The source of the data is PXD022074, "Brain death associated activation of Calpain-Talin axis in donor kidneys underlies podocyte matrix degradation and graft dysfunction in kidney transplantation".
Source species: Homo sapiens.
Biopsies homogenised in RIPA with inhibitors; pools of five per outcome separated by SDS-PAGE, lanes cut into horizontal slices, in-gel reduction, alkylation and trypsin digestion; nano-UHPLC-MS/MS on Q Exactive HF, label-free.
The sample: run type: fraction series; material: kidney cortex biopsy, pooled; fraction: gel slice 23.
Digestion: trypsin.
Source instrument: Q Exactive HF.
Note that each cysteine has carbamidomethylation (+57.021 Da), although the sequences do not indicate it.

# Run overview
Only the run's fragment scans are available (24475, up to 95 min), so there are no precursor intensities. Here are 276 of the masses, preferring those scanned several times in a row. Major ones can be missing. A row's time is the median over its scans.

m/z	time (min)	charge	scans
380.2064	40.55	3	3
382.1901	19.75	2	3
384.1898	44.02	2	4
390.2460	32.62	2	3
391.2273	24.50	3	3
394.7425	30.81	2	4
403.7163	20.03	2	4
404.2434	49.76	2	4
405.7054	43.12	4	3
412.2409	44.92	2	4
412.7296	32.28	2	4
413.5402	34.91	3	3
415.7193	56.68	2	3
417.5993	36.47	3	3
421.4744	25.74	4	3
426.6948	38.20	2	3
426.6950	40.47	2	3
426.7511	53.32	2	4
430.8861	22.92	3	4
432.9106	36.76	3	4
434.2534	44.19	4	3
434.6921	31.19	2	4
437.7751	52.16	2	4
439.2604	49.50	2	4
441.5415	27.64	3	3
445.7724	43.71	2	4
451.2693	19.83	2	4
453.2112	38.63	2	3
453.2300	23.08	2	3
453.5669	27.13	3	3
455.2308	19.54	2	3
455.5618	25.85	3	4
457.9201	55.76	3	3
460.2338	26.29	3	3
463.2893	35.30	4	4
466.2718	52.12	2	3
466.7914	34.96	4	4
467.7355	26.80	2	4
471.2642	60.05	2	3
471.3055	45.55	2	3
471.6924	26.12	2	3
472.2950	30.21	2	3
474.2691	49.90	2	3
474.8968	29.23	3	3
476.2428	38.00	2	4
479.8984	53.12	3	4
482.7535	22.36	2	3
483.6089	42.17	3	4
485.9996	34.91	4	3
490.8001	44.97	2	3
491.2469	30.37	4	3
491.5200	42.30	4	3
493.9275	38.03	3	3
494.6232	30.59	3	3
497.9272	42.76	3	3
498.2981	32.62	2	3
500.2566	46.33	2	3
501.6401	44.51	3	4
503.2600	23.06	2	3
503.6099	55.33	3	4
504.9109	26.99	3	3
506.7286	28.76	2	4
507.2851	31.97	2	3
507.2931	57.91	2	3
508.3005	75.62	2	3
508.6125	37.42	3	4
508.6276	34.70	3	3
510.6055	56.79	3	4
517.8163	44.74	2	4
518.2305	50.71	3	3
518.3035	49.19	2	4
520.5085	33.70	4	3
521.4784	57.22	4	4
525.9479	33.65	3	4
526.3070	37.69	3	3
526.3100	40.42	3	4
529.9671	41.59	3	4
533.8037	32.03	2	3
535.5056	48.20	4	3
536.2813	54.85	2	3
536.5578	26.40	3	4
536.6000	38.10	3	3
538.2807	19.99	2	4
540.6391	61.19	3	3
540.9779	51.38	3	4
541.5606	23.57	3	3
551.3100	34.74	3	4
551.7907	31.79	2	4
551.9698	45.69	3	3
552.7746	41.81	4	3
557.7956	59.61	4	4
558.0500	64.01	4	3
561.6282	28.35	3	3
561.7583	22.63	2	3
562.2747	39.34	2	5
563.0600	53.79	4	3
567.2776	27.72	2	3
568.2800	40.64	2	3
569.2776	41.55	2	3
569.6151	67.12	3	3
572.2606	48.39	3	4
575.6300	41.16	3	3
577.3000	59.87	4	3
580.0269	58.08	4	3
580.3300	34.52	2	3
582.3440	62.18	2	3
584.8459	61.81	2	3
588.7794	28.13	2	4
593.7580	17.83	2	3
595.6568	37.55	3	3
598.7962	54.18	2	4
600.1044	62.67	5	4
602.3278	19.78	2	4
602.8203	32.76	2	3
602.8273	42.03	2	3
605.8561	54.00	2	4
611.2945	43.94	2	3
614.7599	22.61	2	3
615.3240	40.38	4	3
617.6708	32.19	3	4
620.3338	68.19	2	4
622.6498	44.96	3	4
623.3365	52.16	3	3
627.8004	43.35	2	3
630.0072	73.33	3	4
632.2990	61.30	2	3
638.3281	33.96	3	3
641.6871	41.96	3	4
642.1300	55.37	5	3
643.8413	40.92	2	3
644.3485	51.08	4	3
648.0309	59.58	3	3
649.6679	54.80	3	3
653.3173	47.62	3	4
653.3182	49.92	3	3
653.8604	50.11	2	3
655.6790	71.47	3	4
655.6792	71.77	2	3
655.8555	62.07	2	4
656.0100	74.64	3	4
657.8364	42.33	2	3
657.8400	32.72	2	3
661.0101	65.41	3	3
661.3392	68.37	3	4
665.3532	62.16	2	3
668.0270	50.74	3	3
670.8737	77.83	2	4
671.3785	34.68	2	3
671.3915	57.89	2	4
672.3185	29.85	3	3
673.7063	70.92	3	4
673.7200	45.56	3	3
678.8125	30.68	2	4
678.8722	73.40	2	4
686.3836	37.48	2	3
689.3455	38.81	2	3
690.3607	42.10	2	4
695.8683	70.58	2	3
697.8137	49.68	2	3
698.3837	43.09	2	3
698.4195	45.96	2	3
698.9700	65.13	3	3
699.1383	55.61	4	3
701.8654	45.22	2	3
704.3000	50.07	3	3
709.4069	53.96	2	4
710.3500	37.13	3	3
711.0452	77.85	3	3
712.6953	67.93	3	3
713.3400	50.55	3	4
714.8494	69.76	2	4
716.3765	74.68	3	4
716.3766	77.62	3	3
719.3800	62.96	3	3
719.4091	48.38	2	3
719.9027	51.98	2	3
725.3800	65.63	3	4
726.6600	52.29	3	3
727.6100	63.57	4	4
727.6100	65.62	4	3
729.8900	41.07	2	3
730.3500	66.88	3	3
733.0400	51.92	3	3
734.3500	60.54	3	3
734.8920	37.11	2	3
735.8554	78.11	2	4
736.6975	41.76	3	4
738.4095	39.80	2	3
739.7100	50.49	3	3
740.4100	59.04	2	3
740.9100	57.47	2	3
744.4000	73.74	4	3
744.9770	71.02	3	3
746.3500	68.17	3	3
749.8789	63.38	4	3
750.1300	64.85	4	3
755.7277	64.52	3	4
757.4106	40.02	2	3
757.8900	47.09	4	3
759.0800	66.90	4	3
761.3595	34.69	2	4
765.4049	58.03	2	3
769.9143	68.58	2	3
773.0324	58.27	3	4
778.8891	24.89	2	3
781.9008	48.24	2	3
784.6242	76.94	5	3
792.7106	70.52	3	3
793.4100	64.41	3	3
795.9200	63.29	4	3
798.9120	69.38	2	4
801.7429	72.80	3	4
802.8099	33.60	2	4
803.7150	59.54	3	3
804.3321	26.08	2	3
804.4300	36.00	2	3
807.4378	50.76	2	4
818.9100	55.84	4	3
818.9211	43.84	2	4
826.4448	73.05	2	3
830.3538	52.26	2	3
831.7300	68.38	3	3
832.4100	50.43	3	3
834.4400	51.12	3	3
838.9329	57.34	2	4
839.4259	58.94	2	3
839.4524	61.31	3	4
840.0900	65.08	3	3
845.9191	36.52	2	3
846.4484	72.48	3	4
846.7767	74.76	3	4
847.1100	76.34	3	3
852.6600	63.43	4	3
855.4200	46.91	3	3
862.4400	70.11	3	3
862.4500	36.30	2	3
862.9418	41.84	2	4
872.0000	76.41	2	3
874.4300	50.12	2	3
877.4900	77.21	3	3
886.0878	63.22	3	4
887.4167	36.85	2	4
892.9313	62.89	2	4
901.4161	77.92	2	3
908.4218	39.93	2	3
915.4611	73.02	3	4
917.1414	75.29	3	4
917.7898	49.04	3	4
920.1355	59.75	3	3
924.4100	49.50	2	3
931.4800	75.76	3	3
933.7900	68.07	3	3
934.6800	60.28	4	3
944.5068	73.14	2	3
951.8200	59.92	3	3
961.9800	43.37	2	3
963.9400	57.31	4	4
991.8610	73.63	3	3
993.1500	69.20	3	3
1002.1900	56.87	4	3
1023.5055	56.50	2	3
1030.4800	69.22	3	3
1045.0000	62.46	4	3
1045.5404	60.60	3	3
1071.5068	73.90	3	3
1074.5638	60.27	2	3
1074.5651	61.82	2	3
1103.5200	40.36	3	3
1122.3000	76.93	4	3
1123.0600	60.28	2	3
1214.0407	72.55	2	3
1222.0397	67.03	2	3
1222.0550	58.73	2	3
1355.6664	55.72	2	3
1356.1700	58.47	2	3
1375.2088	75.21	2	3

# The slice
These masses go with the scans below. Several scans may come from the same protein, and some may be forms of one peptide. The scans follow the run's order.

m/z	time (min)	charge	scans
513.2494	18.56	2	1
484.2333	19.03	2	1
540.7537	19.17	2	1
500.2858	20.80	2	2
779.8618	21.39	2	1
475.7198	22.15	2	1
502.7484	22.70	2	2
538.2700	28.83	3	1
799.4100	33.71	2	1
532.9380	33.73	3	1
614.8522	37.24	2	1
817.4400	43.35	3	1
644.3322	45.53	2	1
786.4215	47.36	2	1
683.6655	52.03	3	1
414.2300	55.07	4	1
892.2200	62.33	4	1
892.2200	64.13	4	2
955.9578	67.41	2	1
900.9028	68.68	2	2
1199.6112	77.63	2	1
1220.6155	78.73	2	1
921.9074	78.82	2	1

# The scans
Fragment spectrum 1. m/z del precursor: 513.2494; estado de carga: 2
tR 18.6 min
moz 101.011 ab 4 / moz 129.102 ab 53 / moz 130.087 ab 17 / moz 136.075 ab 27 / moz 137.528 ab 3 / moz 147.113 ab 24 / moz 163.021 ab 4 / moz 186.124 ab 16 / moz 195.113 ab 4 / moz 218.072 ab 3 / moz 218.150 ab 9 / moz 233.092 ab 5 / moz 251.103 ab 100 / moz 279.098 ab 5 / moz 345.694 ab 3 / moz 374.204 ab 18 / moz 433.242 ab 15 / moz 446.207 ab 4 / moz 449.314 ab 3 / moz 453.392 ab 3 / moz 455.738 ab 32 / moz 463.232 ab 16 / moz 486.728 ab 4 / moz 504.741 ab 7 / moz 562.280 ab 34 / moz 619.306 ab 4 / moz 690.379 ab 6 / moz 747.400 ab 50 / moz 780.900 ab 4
Peptide matches:
- DYGKESQAK (confidence 0.99)
Ion assignments: 147.113 [y1 +K], 218.150 [y2 +A], 433.242 [y4 +SQ], 562.280 [y5 +E], 690.379 [y6 +K], 345.694 [y6++], 747.400 [y7 +G], 374.204 [y7++], 455.738 [y8++ +Y], 279.098 [b2 +DY], 129.102 [y1-H2O], 130.087 [y1-NH3], 446.207 [b4-H2O], 251.103 [a2], 504.741 [precursor-NH3++], 186.124 [internal GK], 136.075 [immonium Y]

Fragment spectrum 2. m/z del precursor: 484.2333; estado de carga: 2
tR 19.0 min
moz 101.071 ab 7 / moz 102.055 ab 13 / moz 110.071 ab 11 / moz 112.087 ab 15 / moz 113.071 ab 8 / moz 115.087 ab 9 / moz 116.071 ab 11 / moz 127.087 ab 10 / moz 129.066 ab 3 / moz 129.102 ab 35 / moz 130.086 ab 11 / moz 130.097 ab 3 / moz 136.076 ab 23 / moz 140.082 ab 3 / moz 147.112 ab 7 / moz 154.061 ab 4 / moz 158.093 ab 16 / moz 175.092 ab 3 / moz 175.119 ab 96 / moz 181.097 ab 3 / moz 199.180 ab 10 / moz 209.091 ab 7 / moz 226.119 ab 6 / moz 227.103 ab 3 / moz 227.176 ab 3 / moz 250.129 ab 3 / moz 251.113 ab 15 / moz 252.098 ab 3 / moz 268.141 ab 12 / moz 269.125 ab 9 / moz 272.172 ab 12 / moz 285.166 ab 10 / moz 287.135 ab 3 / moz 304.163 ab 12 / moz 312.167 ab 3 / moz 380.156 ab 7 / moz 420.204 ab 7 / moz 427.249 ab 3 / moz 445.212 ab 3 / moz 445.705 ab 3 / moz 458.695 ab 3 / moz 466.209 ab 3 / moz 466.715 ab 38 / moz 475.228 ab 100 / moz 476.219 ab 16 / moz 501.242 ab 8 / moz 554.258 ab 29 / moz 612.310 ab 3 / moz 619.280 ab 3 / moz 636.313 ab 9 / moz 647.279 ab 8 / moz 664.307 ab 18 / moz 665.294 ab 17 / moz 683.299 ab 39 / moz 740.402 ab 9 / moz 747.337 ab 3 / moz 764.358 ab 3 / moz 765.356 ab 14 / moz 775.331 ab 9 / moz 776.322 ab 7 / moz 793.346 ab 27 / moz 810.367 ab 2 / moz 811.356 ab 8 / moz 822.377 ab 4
Peptide matches:
- QRESYER (confidence 0.99)
Ion assignments: 175.119 [y1 +R], 304.163 [y2 +E], 554.258 [y4 +SY], 683.299 [y5 +E], 420.204 [y6++ +R], 285.166 [b2 +QR], 501.242 [b4 +ES], 664.307 [b5 +Y], 793.346 [b6 +E], 158.093 [y1-NH3], 287.135 [y2-NH3], 665.294 [y5-H2O], 822.377 [y6-NH3], 268.141 [b2-NH3], 647.279 [b5-NH3], 775.331 [b6-H2O], 776.322 [b6-NH3], 101.071 [a1], 636.313 [a5], 765.356 [a6], 475.228 [precursor-H2O++], 102.055 [immonium E], 112.087 [immonium R-NH3], 136.076 [immonium Y]

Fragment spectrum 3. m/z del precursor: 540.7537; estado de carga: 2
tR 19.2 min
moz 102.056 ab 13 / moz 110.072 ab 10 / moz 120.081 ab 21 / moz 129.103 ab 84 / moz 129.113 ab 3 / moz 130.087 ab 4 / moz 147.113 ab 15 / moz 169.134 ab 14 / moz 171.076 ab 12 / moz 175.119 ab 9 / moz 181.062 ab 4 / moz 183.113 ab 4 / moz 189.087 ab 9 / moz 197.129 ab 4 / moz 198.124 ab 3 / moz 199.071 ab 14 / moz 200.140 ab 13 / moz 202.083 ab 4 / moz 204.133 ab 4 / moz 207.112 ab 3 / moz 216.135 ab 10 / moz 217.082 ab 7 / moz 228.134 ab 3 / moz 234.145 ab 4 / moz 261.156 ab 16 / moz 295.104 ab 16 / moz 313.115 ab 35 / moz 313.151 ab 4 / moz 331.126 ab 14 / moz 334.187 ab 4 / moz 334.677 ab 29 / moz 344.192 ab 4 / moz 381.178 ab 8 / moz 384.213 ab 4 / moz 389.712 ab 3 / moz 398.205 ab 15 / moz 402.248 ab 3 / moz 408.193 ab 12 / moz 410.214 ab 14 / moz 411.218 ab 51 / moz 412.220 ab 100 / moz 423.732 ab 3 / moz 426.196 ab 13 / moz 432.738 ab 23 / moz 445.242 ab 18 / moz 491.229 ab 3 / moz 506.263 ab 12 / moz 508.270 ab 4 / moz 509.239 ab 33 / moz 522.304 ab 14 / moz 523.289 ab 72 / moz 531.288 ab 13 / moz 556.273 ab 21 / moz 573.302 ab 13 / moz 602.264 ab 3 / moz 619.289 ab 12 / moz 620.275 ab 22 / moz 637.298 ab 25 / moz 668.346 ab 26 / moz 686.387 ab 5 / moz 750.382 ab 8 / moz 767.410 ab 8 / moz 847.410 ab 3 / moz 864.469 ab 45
Peptide matches:
- ESNIQTM[Oxidation]GGK (confidence 0.99)
Ion assignments: 147.113 [y1 +K], 204.133 [y2 +G], 261.156 [y3 +G], 408.193 [y4 +M[Oxidation]], 509.239 [y5 +T], 637.298 [y6 +Q], 750.382 [y7 +I], 217.082 [b2 +ES], 331.126 [b3 +N], 129.103 [y1-H2O], 130.087 [y1-NH3], 344.192 [y4-CH4SO], 445.242 [y5-CH4SO], 491.229 [y5-H2O], 573.302 [y6-CH4SO], 619.289 [y6-H2O], 620.275 [y6-NH3], 686.387 [y7-CH4SO], 199.071 [b2-H2O], 313.115 [b3-H2O], 426.196 [b4-H2O], 102.056 [a1], 189.087 [a2]

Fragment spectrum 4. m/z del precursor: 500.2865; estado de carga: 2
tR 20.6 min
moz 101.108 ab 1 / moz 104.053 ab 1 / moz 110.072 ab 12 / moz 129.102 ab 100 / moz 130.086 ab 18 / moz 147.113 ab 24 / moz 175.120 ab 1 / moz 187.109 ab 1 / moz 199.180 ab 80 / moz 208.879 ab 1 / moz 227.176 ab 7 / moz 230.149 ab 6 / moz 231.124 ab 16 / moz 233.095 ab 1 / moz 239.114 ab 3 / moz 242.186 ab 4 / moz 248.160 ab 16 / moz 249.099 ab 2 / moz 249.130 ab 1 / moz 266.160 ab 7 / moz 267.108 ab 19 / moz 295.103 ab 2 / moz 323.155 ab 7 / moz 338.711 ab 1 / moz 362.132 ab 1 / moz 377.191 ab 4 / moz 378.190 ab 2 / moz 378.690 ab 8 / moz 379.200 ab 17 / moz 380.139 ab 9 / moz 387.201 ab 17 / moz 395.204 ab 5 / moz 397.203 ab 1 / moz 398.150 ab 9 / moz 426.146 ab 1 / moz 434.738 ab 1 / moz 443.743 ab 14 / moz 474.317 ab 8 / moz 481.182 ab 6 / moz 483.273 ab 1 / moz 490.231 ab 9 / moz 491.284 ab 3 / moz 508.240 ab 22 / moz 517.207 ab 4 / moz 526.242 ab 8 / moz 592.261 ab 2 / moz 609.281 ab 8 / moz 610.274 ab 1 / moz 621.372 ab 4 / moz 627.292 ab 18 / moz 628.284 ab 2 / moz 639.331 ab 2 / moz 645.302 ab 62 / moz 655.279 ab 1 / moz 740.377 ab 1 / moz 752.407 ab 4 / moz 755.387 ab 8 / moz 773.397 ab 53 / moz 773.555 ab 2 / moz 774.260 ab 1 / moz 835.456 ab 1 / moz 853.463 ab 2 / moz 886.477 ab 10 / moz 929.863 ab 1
Peptide matches:
- LIKHEMTK (confidence 0.99)
Ion assignments: 147.113 [y1 +K], 248.160 [y2 +T], 379.200 [y3 +M], 508.240 [y4 +E], 645.302 [y5 +H], 323.155 [y5++], 773.397 [y6 +K], 387.201 [y6++], 886.477 [y7 +I], 443.743 [y7++], 227.176 [b2 +LI], 621.372 [b5 +KHE], 752.407 [b6 +M], 853.463 [b7 +T], 129.102 [y1-H2O], 130.086 [y1-NH3], 230.149 [y2-H2O], 490.231 [y4-H2O], 627.292 [y5-H2O], 755.387 [y6-H2O], 378.690 [y6-NH3++], 434.738 [y7-H2O++], 474.317 [b4-H2O], 835.456 [b7-H2O], 199.180 [a2], 491.284 [precursor-H2O++], 233.095 [internal MT], 239.114 [internal HE-CO], 242.186 [internal IK], 249.099 [internal HE-H2O], 266.160 [internal KH], 267.108 [internal HE], 377.191 [internal KHE-H2O], 380.139 [internal HEM-H2O], 395.204 [internal KHE], 398.150 [internal HEM], 526.242 [internal KHEM], 101.108 [immonium K], 104.053 [immonium M], 110.072 [immonium H]

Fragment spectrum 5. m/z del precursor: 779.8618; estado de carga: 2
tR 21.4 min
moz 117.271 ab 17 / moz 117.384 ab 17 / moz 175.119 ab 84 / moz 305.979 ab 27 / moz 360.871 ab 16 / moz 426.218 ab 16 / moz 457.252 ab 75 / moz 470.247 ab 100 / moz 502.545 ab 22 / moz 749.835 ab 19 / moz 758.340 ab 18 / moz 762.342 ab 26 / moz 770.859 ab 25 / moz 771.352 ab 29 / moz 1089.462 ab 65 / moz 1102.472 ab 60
Peptide matches:
- ATQRPPYCDGTHR (confidence 0.90)
Ion assignments: 175.119 [y1 +R], 470.247 [y4 +GTH], 1102.472 [y9], 457.252 [b4], 770.859 [precursor-H2O++], 771.352 [precursor-NH3++]

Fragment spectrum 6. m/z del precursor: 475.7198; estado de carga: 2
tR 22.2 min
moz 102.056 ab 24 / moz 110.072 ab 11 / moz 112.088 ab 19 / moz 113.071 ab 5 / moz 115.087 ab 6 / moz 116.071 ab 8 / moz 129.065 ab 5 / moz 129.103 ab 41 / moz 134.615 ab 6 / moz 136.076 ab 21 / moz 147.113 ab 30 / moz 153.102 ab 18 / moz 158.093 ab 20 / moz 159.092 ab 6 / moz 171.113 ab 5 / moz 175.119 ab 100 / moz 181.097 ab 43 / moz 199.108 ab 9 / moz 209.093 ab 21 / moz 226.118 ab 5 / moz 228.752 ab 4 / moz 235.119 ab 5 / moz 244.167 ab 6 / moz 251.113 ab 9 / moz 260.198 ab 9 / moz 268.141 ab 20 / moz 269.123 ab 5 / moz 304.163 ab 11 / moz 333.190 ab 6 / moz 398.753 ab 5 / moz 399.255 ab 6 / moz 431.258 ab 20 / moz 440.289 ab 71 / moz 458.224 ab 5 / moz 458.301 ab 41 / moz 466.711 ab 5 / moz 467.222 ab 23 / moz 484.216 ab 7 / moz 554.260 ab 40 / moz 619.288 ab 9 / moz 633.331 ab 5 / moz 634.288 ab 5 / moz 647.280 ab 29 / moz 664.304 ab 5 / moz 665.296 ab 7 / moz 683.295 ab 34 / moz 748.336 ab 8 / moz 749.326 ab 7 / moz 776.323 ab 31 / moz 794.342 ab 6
Against scan 2, the neutral mass is about 17.03 Da lighter. The peaks in common include that scan's y1, y2, y4 and y5. Moved by the same mass: scan 2's b2 to 268.141, b4 to 484.216, b5 to 647.280, b6 to 776.323.
Peptide matches:
- [Gln->pyro-Glu]-QRESYER (confidence 0.99)
Ion assignments: 175.119 [y1 +R], 304.163 [y2 +E], 467.222 [y3 +Y], 554.260 [y4 +S], 683.295 [y5 +E], 268.141 [b2 +[Gln->pyro-Glu]-QR], 484.216 [b4 +ES], 647.280 [b5 +Y], 776.323 [b6 +E], 158.093 [y1-NH3], 269.123 [y4-NH3++], 665.296 [y5-H2O], 251.113 [b2-NH3], 619.288 [a5], 466.711 [precursor-H2O++], 102.056 [immonium E], 112.088 [immonium R-NH3], 136.076 [immonium Y]

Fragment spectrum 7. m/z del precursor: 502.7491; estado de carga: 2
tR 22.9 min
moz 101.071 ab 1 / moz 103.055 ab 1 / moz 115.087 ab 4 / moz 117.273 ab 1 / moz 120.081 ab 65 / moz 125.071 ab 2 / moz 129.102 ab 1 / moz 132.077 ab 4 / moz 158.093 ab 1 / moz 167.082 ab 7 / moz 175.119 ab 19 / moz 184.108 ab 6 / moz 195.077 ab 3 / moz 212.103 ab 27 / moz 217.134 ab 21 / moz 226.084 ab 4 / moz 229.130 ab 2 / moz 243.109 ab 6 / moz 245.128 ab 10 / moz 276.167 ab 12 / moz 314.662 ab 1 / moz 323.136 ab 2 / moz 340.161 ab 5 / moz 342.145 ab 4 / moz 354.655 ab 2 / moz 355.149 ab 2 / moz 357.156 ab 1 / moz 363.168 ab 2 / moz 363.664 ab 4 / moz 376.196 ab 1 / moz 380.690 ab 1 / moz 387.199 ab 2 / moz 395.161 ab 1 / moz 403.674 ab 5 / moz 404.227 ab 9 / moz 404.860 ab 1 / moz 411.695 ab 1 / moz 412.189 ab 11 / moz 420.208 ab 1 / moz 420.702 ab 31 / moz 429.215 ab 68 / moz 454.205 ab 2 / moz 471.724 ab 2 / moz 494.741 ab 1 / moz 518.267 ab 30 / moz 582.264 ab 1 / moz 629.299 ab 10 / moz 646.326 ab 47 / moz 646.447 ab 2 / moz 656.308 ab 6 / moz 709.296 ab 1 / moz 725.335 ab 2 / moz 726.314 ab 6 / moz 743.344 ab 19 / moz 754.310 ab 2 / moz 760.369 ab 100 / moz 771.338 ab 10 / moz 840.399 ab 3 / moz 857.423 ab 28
Peptide matches:
- FPNQNQTR (confidence 0.99)
Ion assignments: 175.119 [y1 +R], 276.167 [y2 +T], 404.227 [y3 +Q], 518.267 [y4 +N], 646.326 [y5 +Q], 760.369 [y6 +N], 380.690 [y6++], 857.423 [y7 +P], 429.215 [y7++], 245.128 [b2 +FP], 158.093 [y1-NH3], 387.199 [y3-NH3], 629.299 [y5-NH3], 314.662 [y5-H2O++], 743.344 [y6-NH3], 840.399 [y7-NH3], 420.208 [y7-H2O++], 420.702 [y7-NH3++], 342.145 [b3-NH3], 217.134 [a2], 184.108 [internal PN-CO], 212.103 [internal PN], 243.109 [internal NQ], 340.161 [internal PNQ], 454.205 [internal PNQN], 582.264 [internal PNQNQ], 101.071 [immonium Q], 120.081 [immonium F]

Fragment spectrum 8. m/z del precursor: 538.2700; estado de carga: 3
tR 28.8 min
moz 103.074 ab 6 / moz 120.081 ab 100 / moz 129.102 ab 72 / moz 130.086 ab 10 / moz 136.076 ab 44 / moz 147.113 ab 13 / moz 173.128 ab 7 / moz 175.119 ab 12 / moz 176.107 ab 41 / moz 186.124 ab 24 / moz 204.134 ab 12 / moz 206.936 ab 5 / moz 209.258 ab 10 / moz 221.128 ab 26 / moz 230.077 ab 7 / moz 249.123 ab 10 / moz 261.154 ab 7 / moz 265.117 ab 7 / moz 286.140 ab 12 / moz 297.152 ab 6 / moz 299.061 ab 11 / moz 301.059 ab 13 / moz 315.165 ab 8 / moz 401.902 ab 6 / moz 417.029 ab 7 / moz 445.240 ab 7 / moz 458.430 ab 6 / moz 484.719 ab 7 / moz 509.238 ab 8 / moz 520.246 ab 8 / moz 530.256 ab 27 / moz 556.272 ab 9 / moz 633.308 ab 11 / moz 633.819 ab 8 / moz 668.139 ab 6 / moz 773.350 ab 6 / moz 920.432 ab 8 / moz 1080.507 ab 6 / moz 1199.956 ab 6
Compared with scan 3, this peptide measures about 532.30 Da heavier. The peaks in common include that scan's y1, y2, y3 and y5.
Peptide matches:
- FTVGKESNIQTM[Oxidation]GGK (confidence 0.99)
Ion assignments: 147.113 [y1 +K], 204.134 [y2 +G], 261.154 [y3 +G], 509.238 [y5 +TM[Oxidation]], 1080.507 [y10], 633.308 [y12++ +GK], 249.123 [b2 +FT], 129.102 [y1-H2O], 130.086 [y1-NH3], 186.124 [y2-H2O], 445.240 [y5-CH4SO], 221.128 [a2], 315.165 [internal GKE], 120.081 [immonium F]

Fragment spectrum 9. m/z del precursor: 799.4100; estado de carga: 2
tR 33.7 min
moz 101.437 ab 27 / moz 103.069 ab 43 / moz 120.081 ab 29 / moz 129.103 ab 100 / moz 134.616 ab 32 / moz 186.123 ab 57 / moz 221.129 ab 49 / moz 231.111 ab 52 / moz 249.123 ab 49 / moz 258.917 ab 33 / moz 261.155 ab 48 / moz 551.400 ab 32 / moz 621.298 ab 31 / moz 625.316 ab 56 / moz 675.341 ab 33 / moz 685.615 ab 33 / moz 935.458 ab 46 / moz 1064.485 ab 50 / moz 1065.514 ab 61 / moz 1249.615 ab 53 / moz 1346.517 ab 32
Peptide matches:
- FTVGKESNIQTMGGK with an M+1 precursor (confidence 0.90)
Ion assignments: 261.155 [y3 +GGK], 621.298 [y6 +QTM], 935.458 [y9 +SNI], 1249.615 [y12 +GKE], 625.316 [y12++], 249.123 [b2 +FT], 129.103 [y1-H2O], 186.123 [y2-H2O], 231.111 [b2-H2O], 221.129 [a2], 120.081 [immonium F]

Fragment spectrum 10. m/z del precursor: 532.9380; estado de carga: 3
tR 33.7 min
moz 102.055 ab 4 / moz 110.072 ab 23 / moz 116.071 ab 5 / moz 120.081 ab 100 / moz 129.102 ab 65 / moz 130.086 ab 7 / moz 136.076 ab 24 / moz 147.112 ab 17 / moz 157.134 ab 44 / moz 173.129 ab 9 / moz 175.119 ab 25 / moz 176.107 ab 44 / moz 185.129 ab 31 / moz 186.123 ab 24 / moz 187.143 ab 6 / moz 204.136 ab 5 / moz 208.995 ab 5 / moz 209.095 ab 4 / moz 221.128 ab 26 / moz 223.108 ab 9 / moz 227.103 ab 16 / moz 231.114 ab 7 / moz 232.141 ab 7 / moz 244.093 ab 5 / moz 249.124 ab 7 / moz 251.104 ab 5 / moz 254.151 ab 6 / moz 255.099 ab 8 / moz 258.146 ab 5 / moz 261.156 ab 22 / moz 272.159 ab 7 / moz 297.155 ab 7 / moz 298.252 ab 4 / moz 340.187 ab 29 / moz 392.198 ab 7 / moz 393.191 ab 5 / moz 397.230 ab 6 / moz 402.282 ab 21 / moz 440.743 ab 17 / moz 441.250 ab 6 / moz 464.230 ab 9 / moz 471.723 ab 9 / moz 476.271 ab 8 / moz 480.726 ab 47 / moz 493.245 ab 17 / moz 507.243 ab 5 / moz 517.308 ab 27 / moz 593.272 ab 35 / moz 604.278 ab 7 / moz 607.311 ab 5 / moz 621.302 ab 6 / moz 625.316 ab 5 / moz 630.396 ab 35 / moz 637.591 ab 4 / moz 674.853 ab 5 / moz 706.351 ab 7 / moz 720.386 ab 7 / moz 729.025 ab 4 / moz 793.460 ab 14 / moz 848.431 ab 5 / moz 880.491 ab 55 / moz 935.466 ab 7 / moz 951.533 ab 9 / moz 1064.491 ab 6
Against scan 8, this peptide measures about 16.00 Da lighter. Shared peaks include that scan's b2, y1, y2 and y3. Shifted by that mass, divided by the ion's charge: that scan's y5 to 493.245, y12++ to 625.316.
Peptide matches:
- FTVGKESNIQTMGGK (confidence 0.99)
Ion assignments: 147.112 [y1 +K], 204.136 [y2 +G], 261.156 [y3 +G], 392.198 [y4 +M], 493.245 [y5 +T], 621.302 [y6 +Q], 848.431 [y8 +NI], 935.466 [y9 +S], 625.316 [y12++ +GKE], 674.853 [y13++ +V], 249.124 [b2 +FT], 129.102 [y1-H2O], 130.086 [y1-NH3], 186.123 [y2-H2O], 604.278 [y6-NH3], 231.114 [b2-H2O], 221.128 [a2], 258.146 [internal TVG], 102.055 [immonium E], 120.081 [immonium F]

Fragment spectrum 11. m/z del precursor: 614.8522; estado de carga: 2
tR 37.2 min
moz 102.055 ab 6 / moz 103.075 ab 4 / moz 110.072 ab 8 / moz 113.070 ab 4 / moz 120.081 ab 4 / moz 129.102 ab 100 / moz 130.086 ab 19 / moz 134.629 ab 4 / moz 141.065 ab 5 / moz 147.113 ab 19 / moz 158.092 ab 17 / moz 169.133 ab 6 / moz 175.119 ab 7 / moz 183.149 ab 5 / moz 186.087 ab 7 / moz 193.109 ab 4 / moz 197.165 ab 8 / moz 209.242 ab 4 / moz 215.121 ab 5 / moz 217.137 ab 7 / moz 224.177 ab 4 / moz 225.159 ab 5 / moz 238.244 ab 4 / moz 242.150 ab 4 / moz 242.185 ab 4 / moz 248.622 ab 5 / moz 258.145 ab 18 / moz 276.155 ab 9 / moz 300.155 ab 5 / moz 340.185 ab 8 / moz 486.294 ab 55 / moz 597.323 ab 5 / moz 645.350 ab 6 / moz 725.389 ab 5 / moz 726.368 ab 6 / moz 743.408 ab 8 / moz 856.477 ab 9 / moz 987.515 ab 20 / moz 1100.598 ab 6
Peptide matches:
- KLMLQEPLEK (confidence 0.99)
Ion assignments: 147.113 [y1 +K], 276.155 [y2 +E], 486.294 [y4 +PL], 856.477 [y7 +LQE], 987.515 [y8 +M], 1100.598 [y9 +L], 242.185 [b2 +KL], 743.408 [b6], 129.102 [y1-H2O], 130.086 [y1-NH3], 258.145 [y2-H2O], 597.323 [y5-H2O], 726.368 [y6-NH3], 224.177 [b2-H2O], 225.159 [b2-NH3], 725.389 [b6-H2O], 242.150 [internal LQ], 340.185 [internal EPL], 102.055 [immonium E]

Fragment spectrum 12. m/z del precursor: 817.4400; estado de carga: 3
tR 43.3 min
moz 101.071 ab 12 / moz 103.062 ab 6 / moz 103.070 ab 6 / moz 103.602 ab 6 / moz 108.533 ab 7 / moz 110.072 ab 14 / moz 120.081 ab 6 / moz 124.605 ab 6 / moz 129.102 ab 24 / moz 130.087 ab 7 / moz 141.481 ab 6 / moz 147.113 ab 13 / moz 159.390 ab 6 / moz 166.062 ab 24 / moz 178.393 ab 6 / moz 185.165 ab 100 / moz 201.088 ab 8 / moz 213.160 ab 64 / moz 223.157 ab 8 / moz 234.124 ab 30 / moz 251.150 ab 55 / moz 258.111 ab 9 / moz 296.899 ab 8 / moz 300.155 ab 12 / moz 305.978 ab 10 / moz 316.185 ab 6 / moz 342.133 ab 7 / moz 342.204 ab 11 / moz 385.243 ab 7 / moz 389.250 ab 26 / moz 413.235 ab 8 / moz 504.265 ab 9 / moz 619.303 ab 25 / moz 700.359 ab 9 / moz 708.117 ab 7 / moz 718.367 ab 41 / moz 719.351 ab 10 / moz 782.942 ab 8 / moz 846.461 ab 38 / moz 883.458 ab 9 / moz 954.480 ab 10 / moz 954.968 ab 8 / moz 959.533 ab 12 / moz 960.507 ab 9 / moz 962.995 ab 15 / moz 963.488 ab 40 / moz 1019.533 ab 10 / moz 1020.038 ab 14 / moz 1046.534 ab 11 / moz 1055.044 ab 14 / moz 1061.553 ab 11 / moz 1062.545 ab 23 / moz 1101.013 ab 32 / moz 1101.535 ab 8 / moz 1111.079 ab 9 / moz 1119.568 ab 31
Peptide matches:
- LVEALCAEHQINLIKVDDNKK (confidence 0.99)
Ion assignments: 147.113 [y1 +K], 389.250 [y3 +NK], 504.265 [y4 +D], 619.303 [y5 +D], 718.367 [y6 +V], 846.461 [y7 +K], 959.533 [y8 +I], 782.942 [y13++], 962.995 [y16++ +CAE], 1019.533 [y17++ +L], 1055.044 [y18++ +A], 1119.568 [y19++ +E], 213.160 [b2 +LV], 342.204 [b3 +E], 413.235 [b4 +A], 129.102 [y1-H2O], 130.087 [y1-NH3], 700.359 [y6-H2O], 954.480 [y16-NH3++], 1046.534 [y18-NH3++], 1111.079 [y19-NH3++], 185.165 [a2], 385.243 [a4], 300.155 [internal VEA], 101.071 [immonium Q], 110.072 [immonium H], 1020.038 [y17++ isotope]

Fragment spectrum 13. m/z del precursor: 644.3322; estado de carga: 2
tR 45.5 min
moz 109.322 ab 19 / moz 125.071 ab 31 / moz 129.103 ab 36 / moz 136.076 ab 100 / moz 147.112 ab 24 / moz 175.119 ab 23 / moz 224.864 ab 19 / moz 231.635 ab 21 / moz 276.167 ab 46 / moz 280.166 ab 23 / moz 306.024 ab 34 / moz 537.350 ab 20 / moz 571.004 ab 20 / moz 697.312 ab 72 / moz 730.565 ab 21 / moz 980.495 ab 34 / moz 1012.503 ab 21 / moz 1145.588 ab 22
Peptide matches:
- KFQGRFTM[Oxidation]TR (confidence 0.60)
Ion assignments: 175.119 [y1 +R], 276.167 [b2 +KF], 1012.503 [b8]

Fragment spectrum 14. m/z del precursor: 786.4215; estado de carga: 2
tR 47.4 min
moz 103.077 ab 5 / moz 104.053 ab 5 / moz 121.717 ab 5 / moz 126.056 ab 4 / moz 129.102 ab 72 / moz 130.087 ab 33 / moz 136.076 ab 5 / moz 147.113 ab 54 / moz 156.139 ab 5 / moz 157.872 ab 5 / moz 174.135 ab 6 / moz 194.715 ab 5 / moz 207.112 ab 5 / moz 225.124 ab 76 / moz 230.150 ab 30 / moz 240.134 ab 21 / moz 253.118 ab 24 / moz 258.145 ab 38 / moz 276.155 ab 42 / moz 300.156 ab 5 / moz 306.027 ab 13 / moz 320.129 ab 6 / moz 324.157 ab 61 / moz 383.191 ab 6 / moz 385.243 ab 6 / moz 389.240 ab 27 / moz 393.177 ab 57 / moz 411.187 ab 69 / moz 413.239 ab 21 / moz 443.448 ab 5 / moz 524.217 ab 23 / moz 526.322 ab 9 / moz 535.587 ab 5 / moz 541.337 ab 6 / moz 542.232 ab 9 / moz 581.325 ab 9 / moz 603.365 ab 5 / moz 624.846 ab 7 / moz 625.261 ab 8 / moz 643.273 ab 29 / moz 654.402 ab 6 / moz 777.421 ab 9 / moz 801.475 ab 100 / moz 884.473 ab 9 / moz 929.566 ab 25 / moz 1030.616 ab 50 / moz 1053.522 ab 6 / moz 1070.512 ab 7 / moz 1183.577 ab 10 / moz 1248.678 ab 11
Peptide matches: unknown

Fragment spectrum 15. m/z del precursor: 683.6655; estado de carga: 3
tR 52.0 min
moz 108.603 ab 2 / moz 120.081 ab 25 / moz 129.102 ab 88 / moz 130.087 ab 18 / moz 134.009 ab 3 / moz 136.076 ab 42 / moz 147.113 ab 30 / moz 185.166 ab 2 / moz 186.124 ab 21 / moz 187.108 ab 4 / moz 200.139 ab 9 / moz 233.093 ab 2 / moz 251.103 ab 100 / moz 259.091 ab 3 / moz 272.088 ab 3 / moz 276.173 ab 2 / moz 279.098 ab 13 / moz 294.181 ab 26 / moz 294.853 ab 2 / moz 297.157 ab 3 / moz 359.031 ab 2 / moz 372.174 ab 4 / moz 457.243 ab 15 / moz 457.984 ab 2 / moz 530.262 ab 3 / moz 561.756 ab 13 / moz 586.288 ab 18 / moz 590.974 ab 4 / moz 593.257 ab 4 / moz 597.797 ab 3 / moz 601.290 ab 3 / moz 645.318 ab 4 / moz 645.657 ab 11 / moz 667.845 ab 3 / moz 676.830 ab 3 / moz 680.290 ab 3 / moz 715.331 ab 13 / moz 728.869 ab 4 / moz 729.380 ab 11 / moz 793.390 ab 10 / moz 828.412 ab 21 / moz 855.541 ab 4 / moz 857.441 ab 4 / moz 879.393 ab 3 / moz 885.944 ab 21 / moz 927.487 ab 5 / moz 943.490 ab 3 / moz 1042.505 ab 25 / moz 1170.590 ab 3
Against scan 1, this peptide measures about 1023.49 Da heavier. Recurring here: that scan's b2 and y1. Moved by the same mass, divided by the ion's charge: scan 1's y6++ to 857.441 (y14++ here), y7++ to 885.944 (y15++ here).
Peptide matches:
- DYGKESQAKDVIEEYFK (confidence 0.99)
Ion assignments: 147.113 [y1 +K], 294.181 [y2 +F], 457.243 [y3 +Y], 586.288 [y4 +E], 715.331 [y5 +E], 828.412 [y6 +I], 927.487 [y7 +V], 1042.505 [y8 +D], 1170.590 [y9 +K], 728.869 [y12++ +SQA], 793.390 [y13++ +E], 857.441 [y14++ +K], 885.944 [y15++ +G], 279.098 [b2 +DY], 593.257 [b5 +GKE], 680.290 [b6 +S], 879.393 [b8 +QA], 561.756 [b10++ +KD], 129.102 [y1-H2O], 130.087 [y1-NH3], 276.173 [y2-H2O], 251.103 [a2], 186.124 [internal GK], 200.139 [internal AK], 259.091 [internal EE], 372.174 [internal IEE], 120.081 [immonium F], 136.076 [immonium Y]

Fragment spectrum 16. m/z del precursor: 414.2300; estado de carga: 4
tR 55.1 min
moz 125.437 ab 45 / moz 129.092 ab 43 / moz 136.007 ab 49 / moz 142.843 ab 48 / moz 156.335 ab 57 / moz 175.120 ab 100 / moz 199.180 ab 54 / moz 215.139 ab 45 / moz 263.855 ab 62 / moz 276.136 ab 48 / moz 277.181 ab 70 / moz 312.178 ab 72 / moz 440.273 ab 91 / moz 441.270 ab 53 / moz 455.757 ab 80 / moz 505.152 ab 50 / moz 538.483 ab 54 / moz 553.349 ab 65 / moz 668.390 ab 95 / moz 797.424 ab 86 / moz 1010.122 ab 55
Peptide matches:
- ILTMDGLIEDIKHR (confidence 0.99)
Ion assignments: 175.120 [y1 +R], 312.178 [y2 +H], 440.273 [y3 +K], 553.349 [y4 +I], 277.181 [y4++], 668.390 [y5 +D], 797.424 [y6 +E], 455.757 [y7++ +I], 199.180 [a2], 215.139 [internal LT]

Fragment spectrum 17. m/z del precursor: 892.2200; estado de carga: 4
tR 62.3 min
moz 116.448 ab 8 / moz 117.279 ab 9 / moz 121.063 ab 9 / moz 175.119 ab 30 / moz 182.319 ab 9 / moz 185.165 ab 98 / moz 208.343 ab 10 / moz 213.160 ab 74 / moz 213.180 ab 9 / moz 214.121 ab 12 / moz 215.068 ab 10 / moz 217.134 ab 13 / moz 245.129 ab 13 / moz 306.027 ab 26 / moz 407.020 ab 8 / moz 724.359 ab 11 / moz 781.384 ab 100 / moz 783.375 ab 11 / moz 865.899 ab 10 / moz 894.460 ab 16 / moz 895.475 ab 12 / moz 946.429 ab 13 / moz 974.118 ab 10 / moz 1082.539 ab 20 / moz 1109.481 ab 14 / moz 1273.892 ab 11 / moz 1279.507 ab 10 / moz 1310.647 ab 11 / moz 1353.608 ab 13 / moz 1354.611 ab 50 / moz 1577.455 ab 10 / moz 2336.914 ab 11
Peptide matches:
- LVVNFPNYHQTSEIVGDKLVEVSTIGGVTYER with an M+2 precursor (confidence 0.55)
Ion assignments: 175.119 [y1 +R], 724.359 [y6], 781.384 [y7 +G], 894.460 [y8 +I], 1082.539 [y10 +ST], 1310.647 [y12 +EV], 213.160 [b2 +LV], 185.165 [a2], 217.134 [internal FP-CO], 245.129 [internal FP]

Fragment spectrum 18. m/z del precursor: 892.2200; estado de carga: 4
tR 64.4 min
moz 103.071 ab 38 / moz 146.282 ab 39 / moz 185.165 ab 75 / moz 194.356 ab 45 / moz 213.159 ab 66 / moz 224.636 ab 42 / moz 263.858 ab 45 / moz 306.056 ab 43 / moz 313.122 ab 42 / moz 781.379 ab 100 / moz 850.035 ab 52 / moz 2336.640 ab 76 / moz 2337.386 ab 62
Peptide matches:
- LVVNFPNYHQTSEIVGDKLVEVSTIGGVTYER with an M+2 precursor (confidence 0.55)
Ion assignments: 781.379 [y7], 213.159 [b2 +LV], 185.165 [a2]

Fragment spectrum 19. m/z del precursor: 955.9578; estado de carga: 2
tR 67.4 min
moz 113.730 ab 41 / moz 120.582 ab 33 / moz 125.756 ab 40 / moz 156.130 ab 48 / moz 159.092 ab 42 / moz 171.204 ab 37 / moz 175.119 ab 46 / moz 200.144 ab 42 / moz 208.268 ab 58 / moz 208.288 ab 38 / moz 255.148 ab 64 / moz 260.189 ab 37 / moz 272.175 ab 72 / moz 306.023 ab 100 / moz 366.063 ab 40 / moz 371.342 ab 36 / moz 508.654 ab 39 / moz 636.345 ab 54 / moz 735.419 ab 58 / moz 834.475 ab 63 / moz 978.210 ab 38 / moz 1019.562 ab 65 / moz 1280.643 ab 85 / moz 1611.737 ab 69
Peptide matches:
- WLSDECTNAVVNFLSR (confidence 0.90)
Ion assignments: 175.119 [y1 +R], 636.345 [y5], 735.419 [y6 +V], 834.475 [y7 +V], 1019.562 [y9 +NA], 1280.643 [y11 +CT], 1611.737 [y14 +SDE], 272.175 [a2], 159.092 [immonium W]

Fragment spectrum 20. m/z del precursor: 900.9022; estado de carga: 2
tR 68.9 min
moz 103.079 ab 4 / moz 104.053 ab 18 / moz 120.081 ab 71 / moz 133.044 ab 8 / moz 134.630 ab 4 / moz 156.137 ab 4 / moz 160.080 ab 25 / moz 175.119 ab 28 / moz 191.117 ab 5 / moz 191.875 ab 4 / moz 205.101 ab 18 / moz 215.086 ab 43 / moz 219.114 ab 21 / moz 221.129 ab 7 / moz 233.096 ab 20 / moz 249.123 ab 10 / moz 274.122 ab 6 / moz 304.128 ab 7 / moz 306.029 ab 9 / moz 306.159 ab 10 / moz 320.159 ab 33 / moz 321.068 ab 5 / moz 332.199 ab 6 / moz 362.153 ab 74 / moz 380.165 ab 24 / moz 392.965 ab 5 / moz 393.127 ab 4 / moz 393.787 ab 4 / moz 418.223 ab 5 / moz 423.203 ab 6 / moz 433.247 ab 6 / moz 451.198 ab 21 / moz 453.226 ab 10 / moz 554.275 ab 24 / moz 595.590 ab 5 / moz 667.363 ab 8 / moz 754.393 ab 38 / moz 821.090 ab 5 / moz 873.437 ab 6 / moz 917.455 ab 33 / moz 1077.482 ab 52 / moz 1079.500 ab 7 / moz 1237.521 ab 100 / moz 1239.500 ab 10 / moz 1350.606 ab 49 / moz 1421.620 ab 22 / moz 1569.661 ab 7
Peptide matches:
- MTFALCCYSLTFMR (confidence 0.99)
Ion assignments: 175.119 [y1 +R], 306.159 [y2 +M], 453.226 [y3 +F], 554.275 [y4 +T], 667.363 [y5 +L], 754.393 [y6 +S], 917.455 [y7 +Y], 1077.482 [y8 +C], 1237.521 [y9 +C], 1350.606 [y10 +L], 1421.620 [y11 +A], 233.096 [b2 +MT], 380.165 [b3 +F], 451.198 [b4 +A], 215.086 [b2-H2O], 362.153 [b3-H2O], 205.101 [a2], 423.203 [a4], 191.117 [internal FA-CO], 219.114 [internal FA], 221.129 [internal TF-CO], 249.123 [internal TF], 274.122 [internal LC], 320.159 [internal TFA], 321.068 [internal CC], 332.199 [internal FAL], 433.247 [internal TFAL], 104.053 [immonium M], 120.081 [immonium F], 133.044 [immonium C(cam)]

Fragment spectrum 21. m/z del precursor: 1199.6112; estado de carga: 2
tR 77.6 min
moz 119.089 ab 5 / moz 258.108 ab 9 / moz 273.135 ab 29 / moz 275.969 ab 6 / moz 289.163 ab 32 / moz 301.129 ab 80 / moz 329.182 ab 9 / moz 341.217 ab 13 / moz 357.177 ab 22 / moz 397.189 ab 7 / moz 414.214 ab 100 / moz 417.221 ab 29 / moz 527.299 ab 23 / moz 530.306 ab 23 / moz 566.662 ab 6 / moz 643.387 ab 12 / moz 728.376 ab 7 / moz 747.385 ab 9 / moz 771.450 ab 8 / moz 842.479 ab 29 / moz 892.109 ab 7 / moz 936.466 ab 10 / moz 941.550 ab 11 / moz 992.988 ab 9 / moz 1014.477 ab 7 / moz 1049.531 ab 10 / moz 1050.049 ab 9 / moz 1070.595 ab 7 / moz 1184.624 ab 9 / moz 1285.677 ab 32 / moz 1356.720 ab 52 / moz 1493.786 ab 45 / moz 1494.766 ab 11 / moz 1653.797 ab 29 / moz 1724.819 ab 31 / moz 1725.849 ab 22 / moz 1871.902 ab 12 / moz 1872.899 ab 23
Peptide matches:
- NWLLFACHATNEVAQLIQGGR (confidence 0.99)
Ion assignments: 289.163 [y3 +GGR], 417.221 [y4 +Q], 530.306 [y5 +I], 643.387 [y6 +L], 771.450 [y7 +Q], 842.479 [y8 +A], 941.550 [y9 +V], 1070.595 [y10 +E], 1184.624 [y11 +N], 1285.677 [y12 +T], 1356.720 [y13 +A], 1493.786 [y14 +H], 747.385 [y14++], 1653.797 [y15 +C], 1724.819 [y16 +A], 1871.902 [y17 +F], 936.466 [y17++], 992.988 [y18++ +L], 1049.531 [y19++ +L], 301.129 [b2 +NW], 414.214 [b3 +L], 527.299 [b4 +L], 397.189 [b3-NH3], 728.376 [b6-NH3], 273.135 [a2], 1872.899 [y17 isotope]

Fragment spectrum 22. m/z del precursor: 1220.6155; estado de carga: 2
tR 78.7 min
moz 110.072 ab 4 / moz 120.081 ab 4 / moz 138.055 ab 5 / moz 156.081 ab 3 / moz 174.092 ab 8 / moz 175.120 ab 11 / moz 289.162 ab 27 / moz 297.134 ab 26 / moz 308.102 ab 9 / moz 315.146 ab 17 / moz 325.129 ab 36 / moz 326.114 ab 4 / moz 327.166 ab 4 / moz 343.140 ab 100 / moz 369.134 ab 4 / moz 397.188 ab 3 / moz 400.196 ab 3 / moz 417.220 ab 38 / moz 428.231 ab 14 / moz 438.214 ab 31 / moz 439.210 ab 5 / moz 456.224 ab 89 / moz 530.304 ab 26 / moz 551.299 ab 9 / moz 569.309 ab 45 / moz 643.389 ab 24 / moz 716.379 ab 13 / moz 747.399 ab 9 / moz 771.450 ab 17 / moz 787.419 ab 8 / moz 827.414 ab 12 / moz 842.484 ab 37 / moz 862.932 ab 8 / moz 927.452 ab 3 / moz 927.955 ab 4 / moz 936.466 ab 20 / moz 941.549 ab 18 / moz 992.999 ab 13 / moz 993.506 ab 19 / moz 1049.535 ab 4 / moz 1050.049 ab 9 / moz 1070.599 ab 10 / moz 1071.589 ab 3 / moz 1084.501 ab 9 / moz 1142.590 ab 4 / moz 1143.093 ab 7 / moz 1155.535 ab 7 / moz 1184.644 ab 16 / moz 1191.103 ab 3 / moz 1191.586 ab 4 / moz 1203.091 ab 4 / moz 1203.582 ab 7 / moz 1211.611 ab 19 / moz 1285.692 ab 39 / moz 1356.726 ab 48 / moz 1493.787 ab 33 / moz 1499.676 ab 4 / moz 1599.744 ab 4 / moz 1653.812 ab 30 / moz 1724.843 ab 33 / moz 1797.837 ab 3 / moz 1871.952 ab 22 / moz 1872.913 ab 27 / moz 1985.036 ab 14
Against scan 21, the neutral mass is about 42.01 Da heavier. Shared peaks include that scan's y13, y14, y14++, y15, y16, y17++, y18++ and y19++. Shifted by that mass: that scan's b2 to 343.140, b3 to 456.224, b4 to 569.309.
Peptide matches:
- [Acetyl]-NWLLFACHATNEVAQLIQGGR (confidence 0.90)
Ion assignments: 175.120 [y1 +R], 289.162 [y3 +GG], 417.220 [y4 +Q], 530.304 [y5 +I], 643.389 [y6 +L], 771.450 [y7 +Q], 842.484 [y8 +A], 941.549 [y9 +V], 1070.599 [y10 +E], 1184.644 [y11 +N], 1285.692 [y12 +T], 1356.726 [y13 +A], 1493.787 [y14 +H], 747.399 [y14++], 1653.812 [y15 +C], 827.414 [y15++], 1724.843 [y16 +A], 862.932 [y16++], 936.466 [y17++ +F], 1985.036 [y18 +L], 992.999 [y18++], 1049.535 [y19++ +L], 1142.590 [y20++ +W], 343.140 [b2 +[Acetyl]-NW], 456.224 [b3 +L], 569.309 [b4 +L], 716.379 [b5 +F], 787.419 [b6 +A], 1084.501 [b8 +CH], 1155.535 [b9 +A], 1499.676 [b12 +TNE], 1797.837 [b15 +VAQ], 400.196 [y4-NH3], 927.452 [y17-H2O++], 927.955 [y17-NH3++], 325.129 [b2-H2O], 326.114 [b2-NH3], 438.214 [b3-H2O], 551.299 [b4-H2O], 315.146 [a2], 428.231 [a3], 1211.611 [precursor-H2O++], 369.134 [internal ACH], 110.072 [immonium H], 120.081 [immonium F], 993.506 [y18++ isotope], 1143.093 [y20++ isotope]

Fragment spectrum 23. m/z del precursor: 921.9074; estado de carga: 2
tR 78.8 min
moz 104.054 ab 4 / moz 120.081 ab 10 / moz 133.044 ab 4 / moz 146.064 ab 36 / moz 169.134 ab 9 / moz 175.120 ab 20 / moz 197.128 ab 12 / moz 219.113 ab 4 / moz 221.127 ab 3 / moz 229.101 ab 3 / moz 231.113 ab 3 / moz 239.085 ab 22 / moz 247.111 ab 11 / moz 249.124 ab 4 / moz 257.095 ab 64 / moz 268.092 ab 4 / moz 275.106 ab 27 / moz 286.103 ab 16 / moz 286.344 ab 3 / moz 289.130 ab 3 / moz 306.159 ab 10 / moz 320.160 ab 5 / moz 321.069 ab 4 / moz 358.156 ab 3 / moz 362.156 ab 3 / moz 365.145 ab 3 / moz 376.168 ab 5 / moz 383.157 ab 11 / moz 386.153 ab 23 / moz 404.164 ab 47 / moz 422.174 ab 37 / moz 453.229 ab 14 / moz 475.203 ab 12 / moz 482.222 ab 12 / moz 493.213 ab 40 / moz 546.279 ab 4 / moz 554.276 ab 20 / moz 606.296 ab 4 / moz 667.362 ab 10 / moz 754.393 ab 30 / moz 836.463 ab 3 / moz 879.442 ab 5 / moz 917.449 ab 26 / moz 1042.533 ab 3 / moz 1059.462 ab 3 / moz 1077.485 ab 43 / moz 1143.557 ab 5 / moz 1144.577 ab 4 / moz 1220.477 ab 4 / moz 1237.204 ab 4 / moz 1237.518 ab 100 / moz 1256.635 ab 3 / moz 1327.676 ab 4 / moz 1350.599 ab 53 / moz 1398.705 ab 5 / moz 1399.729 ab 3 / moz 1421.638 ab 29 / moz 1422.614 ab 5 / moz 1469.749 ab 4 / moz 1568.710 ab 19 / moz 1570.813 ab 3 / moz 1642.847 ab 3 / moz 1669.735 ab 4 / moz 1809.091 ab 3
Compared with scan 20, the neutral mass is about 42.01 Da heavier. The peaks in common include that scan's y4, y5, y6, y7, y8, y9, y10 and y11. Moved by the same mass: that scan's b2 to 275.106, b3 to 422.174, b4 to 493.213.
Peptide matches:
- [Delta:H(2)C(2)]-M[Oxidation]TFALCCYSLTFMR (confidence 0.85)
Ion assignments: 175.120 [y1 +R], 306.159 [y2 +M], 453.229 [y3 +F], 554.276 [y4 +T], 667.362 [y5 +L], 754.393 [y6 +S], 917.449 [y7 +Y], 1077.485 [y8 +C], 1237.518 [y9 +C], 1350.599 [y10 +L], 1421.638 [y11 +A], 1568.710 [y12 +F], 275.106 [b2 +[Delta:H(2)C(2)]-M[Oxidation]T], 422.174 [b3 +F], 493.213 [b4 +A], 606.296 [b5 +L], 289.130 [y2-NH3], 1220.477 [y9-NH3], 257.095 [b2-H2O], 404.164 [b3-H2O], 475.203 [b4-H2O], 146.064 [a1], 247.111 [a2], 219.113 [internal FA], 221.127 [internal TF-CO], 231.113 [internal TF-H2O], 249.124 [internal TF], 320.160 [internal TFA], 321.069 [internal CC], 104.054 [immonium M], 120.081 [immonium F], 133.044 [immonium C(cam)]

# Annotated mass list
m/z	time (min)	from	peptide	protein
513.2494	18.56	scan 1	DYGKESQAK	RPS12
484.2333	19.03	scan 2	QRESYER	MRPS21
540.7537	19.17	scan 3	ESNIQTM[Oxidation]GGK	FABP6
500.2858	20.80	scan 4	LIKHEMTK	MPC1
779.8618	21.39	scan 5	ATQRPPYCDGTHR	CISD3
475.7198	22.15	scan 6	[Gln->pyro-Glu]-QRESYER	MRPS21
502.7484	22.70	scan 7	FPNQNQTR	COX6B1
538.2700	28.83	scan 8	FTVGKESNIQTM[Oxidation]GGK	FABP6
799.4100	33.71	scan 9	FTVGKESNIQTMGGK with an M+1 precursor	FABP6
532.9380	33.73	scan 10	FTVGKESNIQTMGGK	FABP6
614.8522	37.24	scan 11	KLMLQEPLEK	COX19
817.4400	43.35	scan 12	LVEALCAEHQINLIKVDDNKK	RPS12
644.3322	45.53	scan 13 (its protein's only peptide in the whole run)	KFQGRFTM[Oxidation]TR (uncertain)	IGHV1-38-4, if the peptide is right (rests on one peptide)
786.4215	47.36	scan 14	unassigned	-
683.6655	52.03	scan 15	DYGKESQAKDVIEEYFK	RPS12
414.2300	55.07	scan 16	ILTMDGLIEDIKHR	MRPS21
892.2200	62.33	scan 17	LVVNFPNYHQTSEIVGDKLVEVSTIGGVTYER with an M+2 precursor (uncertain)	FABP6, if the peptide is right
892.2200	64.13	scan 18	LVVNFPNYHQTSEIVGDKLVEVSTIGGVTYER with an M+2 precursor (uncertain)	FABP6, if the peptide is right
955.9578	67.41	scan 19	WLSDECTNAVVNFLSR	ECI2
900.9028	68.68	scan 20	MTFALCCYSLTFMR	MPC1
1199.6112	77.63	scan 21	NWLLFACHATNEVAQLIQGGR	MPC1
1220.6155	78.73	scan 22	[Acetyl]-NWLLFACHATNEVAQLIQGGR	MPC1
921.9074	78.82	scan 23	[Delta:H(2)C(2)]-M[Oxidation]TFALCCYSLTFMR	MPC1

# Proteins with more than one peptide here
- Scans 1, 12 and 15: 3 peptides of Small ribosomal subunit protein eS12 (RPS12, P25398). These scans cover residues 64-84 and 113-129 of its 132 residues.
- Scans 2, 6 and 16: 2 peptides of Small ribosomal subunit protein bS21m (MRPS21, P82921). These scans cover residues 29-42 and 53-59 of its 87 residues.
- Scans 3, 8, 9 and 10: 2 peptides of Gastrotropin (FABP6, P51161). These scans cover residues 64-78 of its 128 residues. Scans 17 and 18 may belong here too.
- Scans 4, 20, 21, 22 and 23: 3 peptides of Mitochondrial pyruvate carrier 1 (MPC1, Q9Y5U8). These scans cover residues 55-68 and 77-105 of its 109 residues.